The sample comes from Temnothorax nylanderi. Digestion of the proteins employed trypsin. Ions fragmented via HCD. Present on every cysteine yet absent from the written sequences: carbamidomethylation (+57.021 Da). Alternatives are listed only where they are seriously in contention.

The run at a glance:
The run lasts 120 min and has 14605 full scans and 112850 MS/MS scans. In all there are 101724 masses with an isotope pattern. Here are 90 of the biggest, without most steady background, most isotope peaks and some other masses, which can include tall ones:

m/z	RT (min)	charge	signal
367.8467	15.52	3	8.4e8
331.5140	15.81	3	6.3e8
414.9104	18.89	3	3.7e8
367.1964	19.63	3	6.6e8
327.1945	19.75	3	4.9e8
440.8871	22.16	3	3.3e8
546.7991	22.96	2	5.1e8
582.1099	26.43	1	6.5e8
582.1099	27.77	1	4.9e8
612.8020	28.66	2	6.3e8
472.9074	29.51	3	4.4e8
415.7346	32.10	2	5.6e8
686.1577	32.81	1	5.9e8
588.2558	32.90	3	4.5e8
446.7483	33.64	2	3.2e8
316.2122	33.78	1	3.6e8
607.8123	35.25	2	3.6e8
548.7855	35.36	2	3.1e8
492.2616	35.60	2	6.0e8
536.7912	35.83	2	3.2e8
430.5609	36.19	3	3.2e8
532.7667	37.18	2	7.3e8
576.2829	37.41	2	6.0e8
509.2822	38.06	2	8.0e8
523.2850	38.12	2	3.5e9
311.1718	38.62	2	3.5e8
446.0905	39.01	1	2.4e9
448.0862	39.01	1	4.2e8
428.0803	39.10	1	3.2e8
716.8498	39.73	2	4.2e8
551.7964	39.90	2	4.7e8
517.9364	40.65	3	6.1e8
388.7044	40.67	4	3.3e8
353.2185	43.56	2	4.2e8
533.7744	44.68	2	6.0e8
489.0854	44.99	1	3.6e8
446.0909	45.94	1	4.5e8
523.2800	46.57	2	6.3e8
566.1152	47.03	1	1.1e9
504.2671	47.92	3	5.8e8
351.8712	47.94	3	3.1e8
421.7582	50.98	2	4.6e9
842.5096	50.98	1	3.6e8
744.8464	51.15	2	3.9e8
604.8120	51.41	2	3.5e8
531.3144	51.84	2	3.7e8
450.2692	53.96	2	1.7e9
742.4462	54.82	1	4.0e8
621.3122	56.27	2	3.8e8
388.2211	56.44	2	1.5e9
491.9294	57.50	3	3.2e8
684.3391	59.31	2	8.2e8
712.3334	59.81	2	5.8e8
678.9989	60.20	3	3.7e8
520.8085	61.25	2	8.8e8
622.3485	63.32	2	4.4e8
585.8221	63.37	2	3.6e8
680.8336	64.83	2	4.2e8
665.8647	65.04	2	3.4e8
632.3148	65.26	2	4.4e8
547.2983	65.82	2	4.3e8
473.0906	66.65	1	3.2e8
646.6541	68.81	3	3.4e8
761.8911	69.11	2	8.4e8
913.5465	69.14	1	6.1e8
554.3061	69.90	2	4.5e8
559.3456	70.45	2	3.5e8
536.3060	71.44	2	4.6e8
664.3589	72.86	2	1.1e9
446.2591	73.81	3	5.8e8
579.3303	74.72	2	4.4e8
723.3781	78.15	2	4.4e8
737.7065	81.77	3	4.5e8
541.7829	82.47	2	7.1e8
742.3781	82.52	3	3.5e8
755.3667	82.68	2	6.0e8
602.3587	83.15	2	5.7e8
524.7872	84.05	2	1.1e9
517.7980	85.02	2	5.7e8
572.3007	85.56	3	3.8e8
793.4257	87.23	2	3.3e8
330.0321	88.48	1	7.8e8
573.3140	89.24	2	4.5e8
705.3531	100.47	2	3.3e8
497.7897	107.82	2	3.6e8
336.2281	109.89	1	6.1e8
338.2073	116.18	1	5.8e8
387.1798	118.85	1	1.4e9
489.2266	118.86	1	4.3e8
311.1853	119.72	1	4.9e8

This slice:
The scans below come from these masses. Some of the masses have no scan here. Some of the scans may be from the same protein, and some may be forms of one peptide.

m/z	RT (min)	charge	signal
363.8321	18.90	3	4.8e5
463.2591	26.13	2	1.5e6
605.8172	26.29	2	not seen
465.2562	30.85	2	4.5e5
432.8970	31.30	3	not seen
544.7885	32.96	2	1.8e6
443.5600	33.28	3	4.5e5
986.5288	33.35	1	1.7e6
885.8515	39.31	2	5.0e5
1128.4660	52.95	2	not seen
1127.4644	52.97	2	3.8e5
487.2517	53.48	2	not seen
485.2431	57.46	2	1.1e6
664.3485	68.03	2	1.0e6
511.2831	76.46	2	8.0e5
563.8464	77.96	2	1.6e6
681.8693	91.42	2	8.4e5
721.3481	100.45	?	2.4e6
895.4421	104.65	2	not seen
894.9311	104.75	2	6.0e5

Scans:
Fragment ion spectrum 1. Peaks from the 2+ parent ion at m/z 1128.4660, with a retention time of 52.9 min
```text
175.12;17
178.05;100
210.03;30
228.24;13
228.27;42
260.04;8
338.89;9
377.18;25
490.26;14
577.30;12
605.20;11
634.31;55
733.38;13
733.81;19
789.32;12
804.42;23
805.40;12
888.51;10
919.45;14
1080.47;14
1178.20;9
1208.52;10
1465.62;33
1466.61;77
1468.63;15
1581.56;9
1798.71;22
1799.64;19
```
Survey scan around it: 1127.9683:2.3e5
First choice: IASGQGCDPCECDAVGSISDR at M+2, 99%
Protein: Laminin subunit beta-2 (LOC112457466, A0A6J1Q2F6, Temnothorax curvispinosus)
Fragment assignments:
mz,ion
175.12,y1
377.18,y3
490.26,y4
577.30,y5
634.31,y6
733.38,y7
789.32,b8
804.42,y8
919.45,y9
1208.52,y11
1465.62,y13

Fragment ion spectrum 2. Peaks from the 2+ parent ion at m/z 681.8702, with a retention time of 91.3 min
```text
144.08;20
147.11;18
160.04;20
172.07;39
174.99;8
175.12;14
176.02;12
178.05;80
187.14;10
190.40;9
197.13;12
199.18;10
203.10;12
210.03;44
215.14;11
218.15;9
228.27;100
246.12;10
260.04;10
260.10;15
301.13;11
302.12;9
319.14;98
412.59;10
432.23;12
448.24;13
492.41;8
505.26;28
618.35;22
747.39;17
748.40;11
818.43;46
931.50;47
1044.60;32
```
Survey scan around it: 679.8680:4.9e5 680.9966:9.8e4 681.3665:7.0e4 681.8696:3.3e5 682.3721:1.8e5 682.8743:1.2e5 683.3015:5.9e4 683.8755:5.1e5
First choice: NGFILAEIGTEAK, 99%
Protein: Laminin subunit beta-2 (LOC112457466, A0A6J1Q2F6, Temnothorax curvispinosus)
Fragment assignments:
mz,ion
144.08,a2
147.11,y1
172.07,b2
218.15,y2
301.13,b3-H2O
302.12,b3-NH3
319.14,b3
432.23,b4
448.24,y4
505.26,y5
618.35,y6
747.39,y7
818.43,y8
931.50,y9
1044.60,y10

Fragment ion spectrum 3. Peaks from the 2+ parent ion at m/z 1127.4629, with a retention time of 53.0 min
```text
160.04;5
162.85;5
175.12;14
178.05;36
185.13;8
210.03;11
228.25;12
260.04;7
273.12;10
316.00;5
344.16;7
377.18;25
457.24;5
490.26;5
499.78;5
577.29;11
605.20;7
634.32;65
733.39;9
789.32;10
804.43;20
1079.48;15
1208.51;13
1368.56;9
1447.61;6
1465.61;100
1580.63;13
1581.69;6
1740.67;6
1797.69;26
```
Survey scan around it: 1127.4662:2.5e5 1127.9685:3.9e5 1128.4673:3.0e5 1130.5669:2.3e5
First choice: IASGQGCDPCECDAVGSISDR, 99%
Protein: Laminin subunit beta-2 (LOC112457466, A0A6J1Q2F6, Temnothorax curvispinosus)
Fragment assignments:
mz,ion
175.12,y1
185.13,b2
273.12,y2-NH3
344.16,internal-ASGQ
377.18,y3
457.24,b5
490.26,y4
577.29,y5
634.32,y6
733.39,y7
789.32,b8
804.43,y8
1079.48,y10
1208.51,y11
1368.56,y12
1447.61,y13-H2O
1465.61,y13
1580.63,y14
1740.67,y15
1797.69,y16

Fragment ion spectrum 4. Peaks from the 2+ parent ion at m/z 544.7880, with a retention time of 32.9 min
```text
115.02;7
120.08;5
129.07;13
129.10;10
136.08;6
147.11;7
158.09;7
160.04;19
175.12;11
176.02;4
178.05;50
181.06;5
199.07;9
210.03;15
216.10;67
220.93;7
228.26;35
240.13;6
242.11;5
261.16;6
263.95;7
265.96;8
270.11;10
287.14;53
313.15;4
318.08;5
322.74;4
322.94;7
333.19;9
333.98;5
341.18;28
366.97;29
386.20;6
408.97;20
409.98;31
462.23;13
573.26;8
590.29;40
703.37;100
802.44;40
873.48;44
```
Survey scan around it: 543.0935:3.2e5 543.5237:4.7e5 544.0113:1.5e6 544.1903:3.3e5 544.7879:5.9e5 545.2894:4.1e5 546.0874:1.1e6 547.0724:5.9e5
First choice: TNAVIQEASR, 99%
Protein: Laminin subunit beta-2 (LOC112457466, A0A6J1Q2F6, Temnothorax curvispinosus)
Fragment assignments:
mz,ion
158.09,y1-NH3
175.12,y1
199.07,b2-NH3
216.10,b2
270.11,b3-NH3
287.14,b3
333.19,y3
386.20,b4
462.23,y4
573.26,y5-NH3
590.29,y5
703.37,y6
802.44,y7
873.48,y8

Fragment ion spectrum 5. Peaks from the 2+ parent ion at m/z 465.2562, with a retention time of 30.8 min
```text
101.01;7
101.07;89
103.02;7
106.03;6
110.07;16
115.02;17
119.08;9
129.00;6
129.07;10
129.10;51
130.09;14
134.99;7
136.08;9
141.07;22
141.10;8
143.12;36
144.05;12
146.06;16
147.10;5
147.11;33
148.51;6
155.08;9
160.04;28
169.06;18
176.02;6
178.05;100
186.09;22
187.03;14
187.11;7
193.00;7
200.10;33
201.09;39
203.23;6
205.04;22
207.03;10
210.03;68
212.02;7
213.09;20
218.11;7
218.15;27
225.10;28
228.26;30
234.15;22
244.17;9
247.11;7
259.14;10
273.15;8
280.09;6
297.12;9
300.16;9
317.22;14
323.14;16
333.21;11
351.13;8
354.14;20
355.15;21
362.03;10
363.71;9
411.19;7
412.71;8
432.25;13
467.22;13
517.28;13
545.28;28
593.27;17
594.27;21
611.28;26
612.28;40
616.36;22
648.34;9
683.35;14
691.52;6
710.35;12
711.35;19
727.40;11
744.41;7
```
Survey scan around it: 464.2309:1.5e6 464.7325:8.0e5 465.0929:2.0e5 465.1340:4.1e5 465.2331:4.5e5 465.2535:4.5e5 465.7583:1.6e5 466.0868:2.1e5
First choice: ANQALDVAK, 90%
Protein: Laminin subunit beta-2 (LOC112457466, A0A6J1Q2F6, Temnothorax curvispinosus)
Fragment assignments:
mz,ion
101.07,Imm-Q
129.10,y1-H2O
130.09,y1-NH3
147.11,y1
169.06,b2-NH3
186.09,b2
218.15,y2
297.12,b3-NH3
317.22,y3
363.71,y7-H2O++
432.25,y4
616.36,y6
727.40,y7-NH3

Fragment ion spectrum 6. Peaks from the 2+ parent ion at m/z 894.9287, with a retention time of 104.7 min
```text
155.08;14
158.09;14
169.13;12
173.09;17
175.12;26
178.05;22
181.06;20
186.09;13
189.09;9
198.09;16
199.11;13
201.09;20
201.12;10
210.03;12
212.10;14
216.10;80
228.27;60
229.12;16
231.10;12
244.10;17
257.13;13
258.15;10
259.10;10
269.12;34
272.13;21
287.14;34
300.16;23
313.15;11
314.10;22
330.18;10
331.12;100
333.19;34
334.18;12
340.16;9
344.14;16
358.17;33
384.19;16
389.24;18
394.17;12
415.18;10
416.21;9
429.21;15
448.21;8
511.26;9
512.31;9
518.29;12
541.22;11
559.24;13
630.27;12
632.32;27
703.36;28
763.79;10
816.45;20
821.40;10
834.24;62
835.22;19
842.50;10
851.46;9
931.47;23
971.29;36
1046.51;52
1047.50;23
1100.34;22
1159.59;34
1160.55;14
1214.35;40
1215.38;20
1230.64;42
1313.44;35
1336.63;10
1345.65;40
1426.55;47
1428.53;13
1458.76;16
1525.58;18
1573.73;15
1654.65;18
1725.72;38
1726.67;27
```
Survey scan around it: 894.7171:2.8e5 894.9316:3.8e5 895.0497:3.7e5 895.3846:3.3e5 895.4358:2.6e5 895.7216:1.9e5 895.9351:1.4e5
First choice: SQDLDALDDLANELEK, 99%
Protein: Laminin subunit beta-2 (LOC112457466, A0A6J1Q2F6, Temnothorax curvispinosus)
Fragment assignments:
mz,ion
198.09,b2-H2O
216.10,b2
258.15,y2-H2O
300.16,internal-LDA
314.10,b3-NH3
331.12,b3
344.14,internal-DLD
389.24,y3
415.18,internal-DLDA
518.29,y4
541.22,b5-H2O
559.24,b5
630.27,b6
632.32,y5
703.36,y6
816.45,y7
931.47,y8
1046.51,y9
1159.59,y10
1230.64,y11
1345.65,y12
1458.76,y13
1573.73,y14

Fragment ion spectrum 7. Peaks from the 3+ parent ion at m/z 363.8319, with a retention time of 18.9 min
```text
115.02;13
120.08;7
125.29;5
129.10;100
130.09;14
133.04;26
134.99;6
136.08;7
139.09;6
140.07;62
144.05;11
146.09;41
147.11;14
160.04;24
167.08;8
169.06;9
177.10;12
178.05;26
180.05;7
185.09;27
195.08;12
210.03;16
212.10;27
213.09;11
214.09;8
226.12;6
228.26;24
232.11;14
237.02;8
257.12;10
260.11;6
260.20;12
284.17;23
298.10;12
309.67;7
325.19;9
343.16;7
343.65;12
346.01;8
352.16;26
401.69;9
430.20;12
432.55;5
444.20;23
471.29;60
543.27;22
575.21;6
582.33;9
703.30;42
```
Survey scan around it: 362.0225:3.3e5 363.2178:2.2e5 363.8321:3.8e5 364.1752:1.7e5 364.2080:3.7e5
First choice: ETGVCVCHK, 99%
Protein: Laminin subunit beta-2 (LOC112457466, A0A6J1Q2F6, Temnothorax curvispinosus)
Fragment assignments:
mz,ion
129.10,y1-H2O
130.09,y1-NH3
133.04,Imm-C(cam)
147.11,y1
213.09,b2-H2O
284.17,y2
343.65,y5-NH3++
352.16,y5++
401.69,y6++
430.20,y7++
444.20,y3
543.27,y4
703.30,y5

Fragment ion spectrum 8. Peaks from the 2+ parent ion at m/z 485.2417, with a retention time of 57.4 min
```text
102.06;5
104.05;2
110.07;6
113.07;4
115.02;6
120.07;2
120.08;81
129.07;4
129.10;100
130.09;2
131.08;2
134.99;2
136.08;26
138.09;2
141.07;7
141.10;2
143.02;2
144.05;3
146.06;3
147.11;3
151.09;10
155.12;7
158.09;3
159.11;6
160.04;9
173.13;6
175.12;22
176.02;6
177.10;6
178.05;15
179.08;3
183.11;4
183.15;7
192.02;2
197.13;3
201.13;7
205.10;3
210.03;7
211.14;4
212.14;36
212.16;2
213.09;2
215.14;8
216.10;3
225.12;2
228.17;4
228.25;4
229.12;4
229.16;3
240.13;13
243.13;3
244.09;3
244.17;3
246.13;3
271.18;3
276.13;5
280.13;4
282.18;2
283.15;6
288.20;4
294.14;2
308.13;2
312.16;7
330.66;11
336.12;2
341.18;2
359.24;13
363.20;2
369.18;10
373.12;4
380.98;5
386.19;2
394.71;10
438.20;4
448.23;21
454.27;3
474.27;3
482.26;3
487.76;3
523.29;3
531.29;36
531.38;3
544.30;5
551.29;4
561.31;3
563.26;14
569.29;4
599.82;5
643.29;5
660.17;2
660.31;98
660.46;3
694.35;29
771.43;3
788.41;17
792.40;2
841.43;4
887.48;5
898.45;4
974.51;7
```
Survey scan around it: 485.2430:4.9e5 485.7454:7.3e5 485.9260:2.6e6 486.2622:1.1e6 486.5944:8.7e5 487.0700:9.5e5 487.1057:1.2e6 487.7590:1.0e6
First choice: AGFYGDALR, 99%
Protein: Laminin subunit beta-2 (LOC112457466, A0A6J1Q2F6, Temnothorax curvispinosus)
Fragment assignments:
mz,ion
120.08,Imm-F
129.07,b2
136.08,Imm-Y
158.09,y1-NH3
175.12,y1
244.09,internal-GDA
271.18,y2-NH3
276.13,b3
288.20,y2
336.12,internal-YGD
359.24,y3
474.27,y4
531.29,y5
694.35,y6
841.43,y7
898.45,y8

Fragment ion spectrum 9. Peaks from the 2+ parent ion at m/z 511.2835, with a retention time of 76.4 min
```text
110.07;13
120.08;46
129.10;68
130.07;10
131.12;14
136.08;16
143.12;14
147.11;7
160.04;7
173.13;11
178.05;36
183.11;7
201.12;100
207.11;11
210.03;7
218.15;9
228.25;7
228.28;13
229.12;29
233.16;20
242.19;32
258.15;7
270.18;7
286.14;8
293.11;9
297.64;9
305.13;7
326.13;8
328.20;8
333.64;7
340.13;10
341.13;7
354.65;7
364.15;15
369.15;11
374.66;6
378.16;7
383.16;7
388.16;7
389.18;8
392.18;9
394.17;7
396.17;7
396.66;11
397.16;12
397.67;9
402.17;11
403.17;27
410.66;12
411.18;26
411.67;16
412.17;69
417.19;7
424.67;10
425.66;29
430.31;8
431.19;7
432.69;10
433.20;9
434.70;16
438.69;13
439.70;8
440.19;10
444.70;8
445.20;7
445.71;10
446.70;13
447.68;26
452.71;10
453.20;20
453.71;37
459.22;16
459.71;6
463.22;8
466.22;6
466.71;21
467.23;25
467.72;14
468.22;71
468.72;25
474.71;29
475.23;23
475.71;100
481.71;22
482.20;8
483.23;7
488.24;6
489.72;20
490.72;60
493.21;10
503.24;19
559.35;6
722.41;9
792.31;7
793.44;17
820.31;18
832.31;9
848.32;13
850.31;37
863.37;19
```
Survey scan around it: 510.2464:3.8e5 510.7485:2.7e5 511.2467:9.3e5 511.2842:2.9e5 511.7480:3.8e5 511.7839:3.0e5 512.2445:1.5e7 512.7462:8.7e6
First choice: DLAYEVLAK, 90%
Protein: Laminin subunit beta-2 (LOC112457466, A0A6J1Q2F6, Temnothorax curvispinosus)
Fragment assignments:
mz,ion
129.10,y1-H2O
136.08,Imm-Y
147.11,y1
201.12,a2
218.15,y2
229.12,b2
430.31,y4
445.20,b4-H2O
463.22,b4
559.35,y5
722.41,y6
793.44,y7

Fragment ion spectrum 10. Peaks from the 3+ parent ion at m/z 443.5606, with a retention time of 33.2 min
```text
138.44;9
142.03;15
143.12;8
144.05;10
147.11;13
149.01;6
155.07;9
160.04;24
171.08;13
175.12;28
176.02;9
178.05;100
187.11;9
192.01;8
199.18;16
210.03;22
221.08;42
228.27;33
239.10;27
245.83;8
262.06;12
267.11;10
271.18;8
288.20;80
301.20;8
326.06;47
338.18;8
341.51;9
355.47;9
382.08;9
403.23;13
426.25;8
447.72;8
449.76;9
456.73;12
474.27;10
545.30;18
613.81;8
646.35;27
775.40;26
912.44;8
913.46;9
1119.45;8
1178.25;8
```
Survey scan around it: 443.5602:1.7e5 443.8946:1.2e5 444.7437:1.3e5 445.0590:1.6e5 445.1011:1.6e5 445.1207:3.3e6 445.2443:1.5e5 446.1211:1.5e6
First choice: TNSLHETAADLR at M+1, 99%
Protein: Laminin subunit beta-2 (LOC112457466, A0A6J1Q2F6, Temnothorax curvispinosus)
Fragment assignments:
mz,ion
175.12,y1
271.18,y2-NH3
288.20,y2
338.18,internal-SLH
403.23,y3
456.73,y8++
474.27,y4
545.30,y5
613.81,y11++
646.35,y6
775.40,y7

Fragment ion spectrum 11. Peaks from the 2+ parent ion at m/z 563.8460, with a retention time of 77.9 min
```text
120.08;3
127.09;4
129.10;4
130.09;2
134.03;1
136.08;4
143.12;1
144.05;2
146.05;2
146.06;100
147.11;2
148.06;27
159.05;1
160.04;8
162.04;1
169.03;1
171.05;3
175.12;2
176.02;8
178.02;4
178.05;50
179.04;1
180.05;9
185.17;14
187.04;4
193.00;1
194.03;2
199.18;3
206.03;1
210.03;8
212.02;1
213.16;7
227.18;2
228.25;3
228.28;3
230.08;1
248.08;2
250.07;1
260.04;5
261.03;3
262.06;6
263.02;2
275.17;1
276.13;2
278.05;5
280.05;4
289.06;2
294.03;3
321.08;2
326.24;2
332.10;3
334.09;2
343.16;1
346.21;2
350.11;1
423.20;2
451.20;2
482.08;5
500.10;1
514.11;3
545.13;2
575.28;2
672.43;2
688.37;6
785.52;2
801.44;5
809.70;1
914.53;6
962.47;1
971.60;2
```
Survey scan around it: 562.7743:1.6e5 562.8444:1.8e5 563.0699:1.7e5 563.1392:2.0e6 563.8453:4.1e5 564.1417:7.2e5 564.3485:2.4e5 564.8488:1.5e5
First choice: VILLLNDAQK, 90%
Protein: Laminin subunit beta-2 (LOC112457466, A0A6J1Q2F6, Temnothorax curvispinosus)
Fragment assignments:
mz,ion
129.10,y1-H2O
130.09,y1-NH3
147.11,y1
185.17,a2
213.16,b2
275.17,y2
326.24,b3
346.21,y3
575.28,y5
688.37,y6
801.44,y7
914.53,y8

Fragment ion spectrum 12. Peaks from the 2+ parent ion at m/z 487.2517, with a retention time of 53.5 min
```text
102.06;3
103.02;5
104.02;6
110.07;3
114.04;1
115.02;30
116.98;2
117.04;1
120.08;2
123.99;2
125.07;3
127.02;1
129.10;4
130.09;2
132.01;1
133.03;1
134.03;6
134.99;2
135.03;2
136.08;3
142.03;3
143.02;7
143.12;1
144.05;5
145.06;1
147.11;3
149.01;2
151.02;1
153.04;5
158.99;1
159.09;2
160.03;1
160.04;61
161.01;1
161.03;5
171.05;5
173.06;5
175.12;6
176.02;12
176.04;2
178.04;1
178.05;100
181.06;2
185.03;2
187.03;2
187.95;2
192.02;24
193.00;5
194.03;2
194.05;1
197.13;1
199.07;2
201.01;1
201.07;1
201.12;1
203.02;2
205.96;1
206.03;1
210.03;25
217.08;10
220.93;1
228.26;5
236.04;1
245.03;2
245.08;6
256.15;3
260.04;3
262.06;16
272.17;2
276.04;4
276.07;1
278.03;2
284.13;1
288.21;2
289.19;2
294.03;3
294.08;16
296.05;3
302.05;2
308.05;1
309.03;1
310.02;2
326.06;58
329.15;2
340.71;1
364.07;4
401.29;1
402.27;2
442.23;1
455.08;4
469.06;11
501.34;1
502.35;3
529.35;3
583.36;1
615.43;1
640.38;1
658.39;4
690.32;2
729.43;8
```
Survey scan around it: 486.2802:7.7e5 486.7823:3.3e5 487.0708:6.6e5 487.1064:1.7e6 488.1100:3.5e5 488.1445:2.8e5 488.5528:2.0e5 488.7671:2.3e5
First choice: DEAEQLLR, 90%
Protein: Laminin subunit beta-2 (LOC112457466, A0A6J1Q2F6, Temnothorax curvispinosus)
Fragment assignments:
mz,ion
102.06,Imm-E
175.12,y1
217.08,a2
245.08,b2
288.21,y2
401.29,y3
529.35,y4
640.38,y5-H2O
658.39,y5
729.43,y6

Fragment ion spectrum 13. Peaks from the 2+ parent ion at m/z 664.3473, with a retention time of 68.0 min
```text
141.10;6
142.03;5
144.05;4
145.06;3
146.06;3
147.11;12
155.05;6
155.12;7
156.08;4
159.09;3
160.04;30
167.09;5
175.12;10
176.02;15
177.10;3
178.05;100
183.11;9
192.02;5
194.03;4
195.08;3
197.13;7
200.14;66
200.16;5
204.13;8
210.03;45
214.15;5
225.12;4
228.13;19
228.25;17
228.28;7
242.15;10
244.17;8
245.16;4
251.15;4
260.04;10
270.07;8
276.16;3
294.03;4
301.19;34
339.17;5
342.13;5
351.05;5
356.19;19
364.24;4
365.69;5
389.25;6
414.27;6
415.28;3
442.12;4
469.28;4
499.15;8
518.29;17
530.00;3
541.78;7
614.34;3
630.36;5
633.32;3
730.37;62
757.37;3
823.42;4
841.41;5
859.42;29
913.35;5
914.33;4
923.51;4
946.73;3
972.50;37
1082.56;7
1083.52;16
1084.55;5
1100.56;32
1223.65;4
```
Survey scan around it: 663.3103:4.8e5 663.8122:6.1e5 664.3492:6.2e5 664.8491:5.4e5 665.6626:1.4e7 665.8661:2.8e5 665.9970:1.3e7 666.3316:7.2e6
First choice: NIQLEPDEITR, 99%
Protein: Laminin subunit beta-2 (LOC112457466, A0A6J1Q2F6, Temnothorax curvispinosus)
Fragment assignments:
mz,ion
175.12,y1
200.14,a2
214.15,internal-IQ-CO
228.13,b2
242.15,internal-IQ
276.16,y2
339.17,b3-NH3
356.19,b3
365.69,y6++
389.25,y3
469.28,b4
518.29,y4
541.78,y9-H2O++
633.32,y5
730.37,y6
841.41,y7-H2O
859.42,y7
972.50,y8
1082.56,y9-H2O
1100.56,y9

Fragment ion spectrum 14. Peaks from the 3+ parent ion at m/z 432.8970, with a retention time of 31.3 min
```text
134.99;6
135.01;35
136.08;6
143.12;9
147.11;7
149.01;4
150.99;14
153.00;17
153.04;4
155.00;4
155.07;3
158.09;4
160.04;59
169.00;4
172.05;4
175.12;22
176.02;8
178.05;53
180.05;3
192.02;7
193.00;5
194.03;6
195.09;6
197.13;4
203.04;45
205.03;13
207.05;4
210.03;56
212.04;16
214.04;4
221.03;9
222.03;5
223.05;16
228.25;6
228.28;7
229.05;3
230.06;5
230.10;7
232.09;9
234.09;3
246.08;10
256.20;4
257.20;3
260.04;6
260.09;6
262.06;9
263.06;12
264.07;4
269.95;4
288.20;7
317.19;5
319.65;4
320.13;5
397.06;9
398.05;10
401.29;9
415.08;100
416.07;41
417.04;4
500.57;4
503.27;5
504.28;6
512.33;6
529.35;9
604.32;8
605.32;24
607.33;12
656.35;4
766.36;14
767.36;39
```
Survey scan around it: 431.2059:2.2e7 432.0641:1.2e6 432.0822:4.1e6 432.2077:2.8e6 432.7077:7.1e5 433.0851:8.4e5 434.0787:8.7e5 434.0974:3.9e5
First choice: GHKDEAEQLLR at M+1, 80%
Protein: Laminin subunit beta-2 (LOC112457466, A0A6J1Q2F6, Temnothorax curvispinosus), if the peptide is right
Fragment assignments:
mz,ion
158.09,y1-NH3
175.12,y1
195.09,b2
288.20,y2
319.65,b6++
401.29,y3
512.33,y4-NH3
529.35,y4

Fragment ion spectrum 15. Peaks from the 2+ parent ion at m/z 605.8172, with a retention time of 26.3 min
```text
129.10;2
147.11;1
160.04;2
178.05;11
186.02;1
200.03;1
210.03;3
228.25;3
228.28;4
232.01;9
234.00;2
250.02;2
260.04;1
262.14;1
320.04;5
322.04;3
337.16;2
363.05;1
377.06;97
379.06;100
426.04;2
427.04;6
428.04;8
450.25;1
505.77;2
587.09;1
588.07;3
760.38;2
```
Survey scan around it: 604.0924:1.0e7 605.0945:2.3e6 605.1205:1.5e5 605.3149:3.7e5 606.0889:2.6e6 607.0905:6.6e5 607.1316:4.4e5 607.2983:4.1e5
First choice: AQHLAQDAIDK at M+1, 85%
Protein: Laminin subunit beta-2 (LOC112457466, A0A6J1Q2F6, Temnothorax curvispinosus)
Fragment assignments:
mz,ion
129.10,y1-H2O
147.11,y1
262.14,y2
337.16,b3
450.25,b4
505.77,y9++
760.38,y7

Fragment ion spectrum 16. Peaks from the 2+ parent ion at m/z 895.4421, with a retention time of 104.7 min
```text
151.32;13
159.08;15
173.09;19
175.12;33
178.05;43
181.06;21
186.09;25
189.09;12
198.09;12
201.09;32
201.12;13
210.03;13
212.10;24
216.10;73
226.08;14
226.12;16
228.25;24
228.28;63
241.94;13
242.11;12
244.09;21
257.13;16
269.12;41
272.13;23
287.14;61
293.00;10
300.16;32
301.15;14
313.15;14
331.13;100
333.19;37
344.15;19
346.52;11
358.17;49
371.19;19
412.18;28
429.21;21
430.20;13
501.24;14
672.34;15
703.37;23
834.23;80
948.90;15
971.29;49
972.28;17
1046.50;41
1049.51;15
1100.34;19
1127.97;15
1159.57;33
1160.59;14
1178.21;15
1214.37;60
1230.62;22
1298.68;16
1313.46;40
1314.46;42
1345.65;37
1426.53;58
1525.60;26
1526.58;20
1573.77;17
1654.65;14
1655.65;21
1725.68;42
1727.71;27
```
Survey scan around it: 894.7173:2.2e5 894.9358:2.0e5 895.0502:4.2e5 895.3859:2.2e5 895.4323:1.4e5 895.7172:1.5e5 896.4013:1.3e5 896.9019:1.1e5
First choice: SQDLDALDDLANELEK at M+1, 80%
Protein: Laminin subunit beta-2 (LOC112457466, A0A6J1Q2F6, Temnothorax curvispinosus), if the peptide is right
Fragment assignments:
mz,ion
198.09,b2-H2O
216.10,b2
331.13,b3
703.37,y6
1046.50,y9
1230.62,y11
1345.65,y12
1573.77,y14

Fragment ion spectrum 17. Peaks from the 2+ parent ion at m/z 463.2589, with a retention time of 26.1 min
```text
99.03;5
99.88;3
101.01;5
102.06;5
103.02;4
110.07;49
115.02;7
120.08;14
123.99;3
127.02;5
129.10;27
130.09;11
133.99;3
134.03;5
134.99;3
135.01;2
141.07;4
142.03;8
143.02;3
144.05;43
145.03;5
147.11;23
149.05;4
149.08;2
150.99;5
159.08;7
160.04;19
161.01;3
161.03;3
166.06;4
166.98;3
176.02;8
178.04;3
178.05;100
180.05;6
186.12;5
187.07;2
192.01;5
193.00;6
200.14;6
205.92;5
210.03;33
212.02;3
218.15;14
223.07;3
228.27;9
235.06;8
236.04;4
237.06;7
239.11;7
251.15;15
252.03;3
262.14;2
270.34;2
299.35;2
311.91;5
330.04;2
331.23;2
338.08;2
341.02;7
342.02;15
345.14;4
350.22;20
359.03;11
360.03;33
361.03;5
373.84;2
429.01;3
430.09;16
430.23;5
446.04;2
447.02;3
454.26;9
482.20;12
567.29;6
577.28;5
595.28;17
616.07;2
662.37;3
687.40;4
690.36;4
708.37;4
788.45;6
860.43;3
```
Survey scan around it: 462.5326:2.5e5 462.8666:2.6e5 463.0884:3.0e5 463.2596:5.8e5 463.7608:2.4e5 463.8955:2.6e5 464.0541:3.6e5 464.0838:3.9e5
First choice: HTENLLAK, 99%
Protein: Laminin subunit beta-2 (LOC112457466, A0A6J1Q2F6, Temnothorax curvispinosus)
Fragment assignments:
mz,ion
102.06,Imm-E
110.07,Imm-H
129.10,y1-H2O
130.09,y1-NH3
147.11,y1
200.14,y2-H2O
218.15,y2
239.11,b2
331.23,y3
345.14,internal-TEN
454.26,parent-H2O++
482.20,b4
567.29,a5
577.28,b5-H2O
595.28,b5
687.40,y6
690.36,b6-H2O
708.37,b6
788.45,y7

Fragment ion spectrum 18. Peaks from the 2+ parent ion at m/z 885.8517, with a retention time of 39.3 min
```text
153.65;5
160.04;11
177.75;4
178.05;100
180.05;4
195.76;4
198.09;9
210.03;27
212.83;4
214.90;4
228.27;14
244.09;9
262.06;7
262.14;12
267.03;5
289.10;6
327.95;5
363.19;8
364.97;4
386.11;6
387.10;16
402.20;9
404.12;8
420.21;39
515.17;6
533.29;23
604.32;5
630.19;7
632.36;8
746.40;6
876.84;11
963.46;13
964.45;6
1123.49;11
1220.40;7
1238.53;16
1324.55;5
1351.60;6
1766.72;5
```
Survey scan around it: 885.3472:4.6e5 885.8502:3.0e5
First choice: QDCQDCGCNVLGTDK at M+1, 99%
Protein: Laminin subunit beta-2 (LOC112457466, A0A6J1Q2F6, Temnothorax curvispinosus)
Fragment assignments:
mz,ion
244.09,b2
262.14,y2
289.10,internal-CQ
363.19,y3
386.11,b3-H2O
387.10,b3-NH3
402.20,y4-H2O
404.12,b3
420.21,y4
533.29,y5
630.19,b5-NH3
632.36,y6
746.40,y7
876.84,parent-NH3++
963.46,y9
1123.49,y10
1238.53,y11

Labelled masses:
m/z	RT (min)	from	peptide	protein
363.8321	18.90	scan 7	ETGVCVCHK	Laminin subunit beta-2 (A0A6J1Q2F6)
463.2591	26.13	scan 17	HTENLLAK	Laminin subunit beta-2 (A0A6J1Q2F6)
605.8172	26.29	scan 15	AQHLAQDAIDK at M+1	Laminin subunit beta-2 (A0A6J1Q2F6)
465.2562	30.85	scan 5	ANQALDVAK	Laminin subunit beta-2 (A0A6J1Q2F6)
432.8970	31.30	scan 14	GHKDEAEQLLR at M+1 (uncertain)	Laminin subunit beta-2 (A0A6J1Q2F6), if the peptide is right
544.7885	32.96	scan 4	TNAVIQEASR	Laminin subunit beta-2 (A0A6J1Q2F6)
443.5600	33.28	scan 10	TNSLHETAADLR at M+1	Laminin subunit beta-2 (A0A6J1Q2F6)
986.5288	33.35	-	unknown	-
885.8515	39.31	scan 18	QDCQDCGCNVLGTDK at M+1	Laminin subunit beta-2 (A0A6J1Q2F6)
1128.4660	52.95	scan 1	IASGQGCDPCECDAVGSISDR at M+2	Laminin subunit beta-2 (A0A6J1Q2F6)
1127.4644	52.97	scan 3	IASGQGCDPCECDAVGSISDR	Laminin subunit beta-2 (A0A6J1Q2F6)
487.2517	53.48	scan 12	DEAEQLLR	Laminin subunit beta-2 (A0A6J1Q2F6)
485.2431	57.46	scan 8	AGFYGDALR	Laminin subunit beta-2 (A0A6J1Q2F6)
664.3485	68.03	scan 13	NIQLEPDEITR	Laminin subunit beta-2 (A0A6J1Q2F6)
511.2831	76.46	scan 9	DLAYEVLAK	Laminin subunit beta-2 (A0A6J1Q2F6)
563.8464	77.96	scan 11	VILLLNDAQK	Laminin subunit beta-2 (A0A6J1Q2F6)
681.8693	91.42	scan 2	NGFILAEIGTEAK	Laminin subunit beta-2 (A0A6J1Q2F6)
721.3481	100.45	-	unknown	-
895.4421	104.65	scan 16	SQDLDALDDLANELEK at M+1 (uncertain)	Laminin subunit beta-2 (A0A6J1Q2F6), if the peptide is right
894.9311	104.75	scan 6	SQDLDALDDLANELEK	Laminin subunit beta-2 (A0A6J1Q2F6)

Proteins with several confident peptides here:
- Scans 1, 2, 3, 4, 5, 6, 7, 8, 9, 10, 11, 12, 13, 15, 17 and 18: 15 peptides of Laminin subunit beta-2 (LOC112457466, A0A6J1Q2F6, Temnothorax curvispinosus). These scans cover residues 1432-1455, 1488-1508, 1560-1568, 1610-1619, 1654-1669, 1706-1717, 1765-1772, 1842-1850, 1861-1868, 1928-1947, 2000-2020 and 2070-2082 of its 2191 residues. Scans 14 and 16 may belong here too.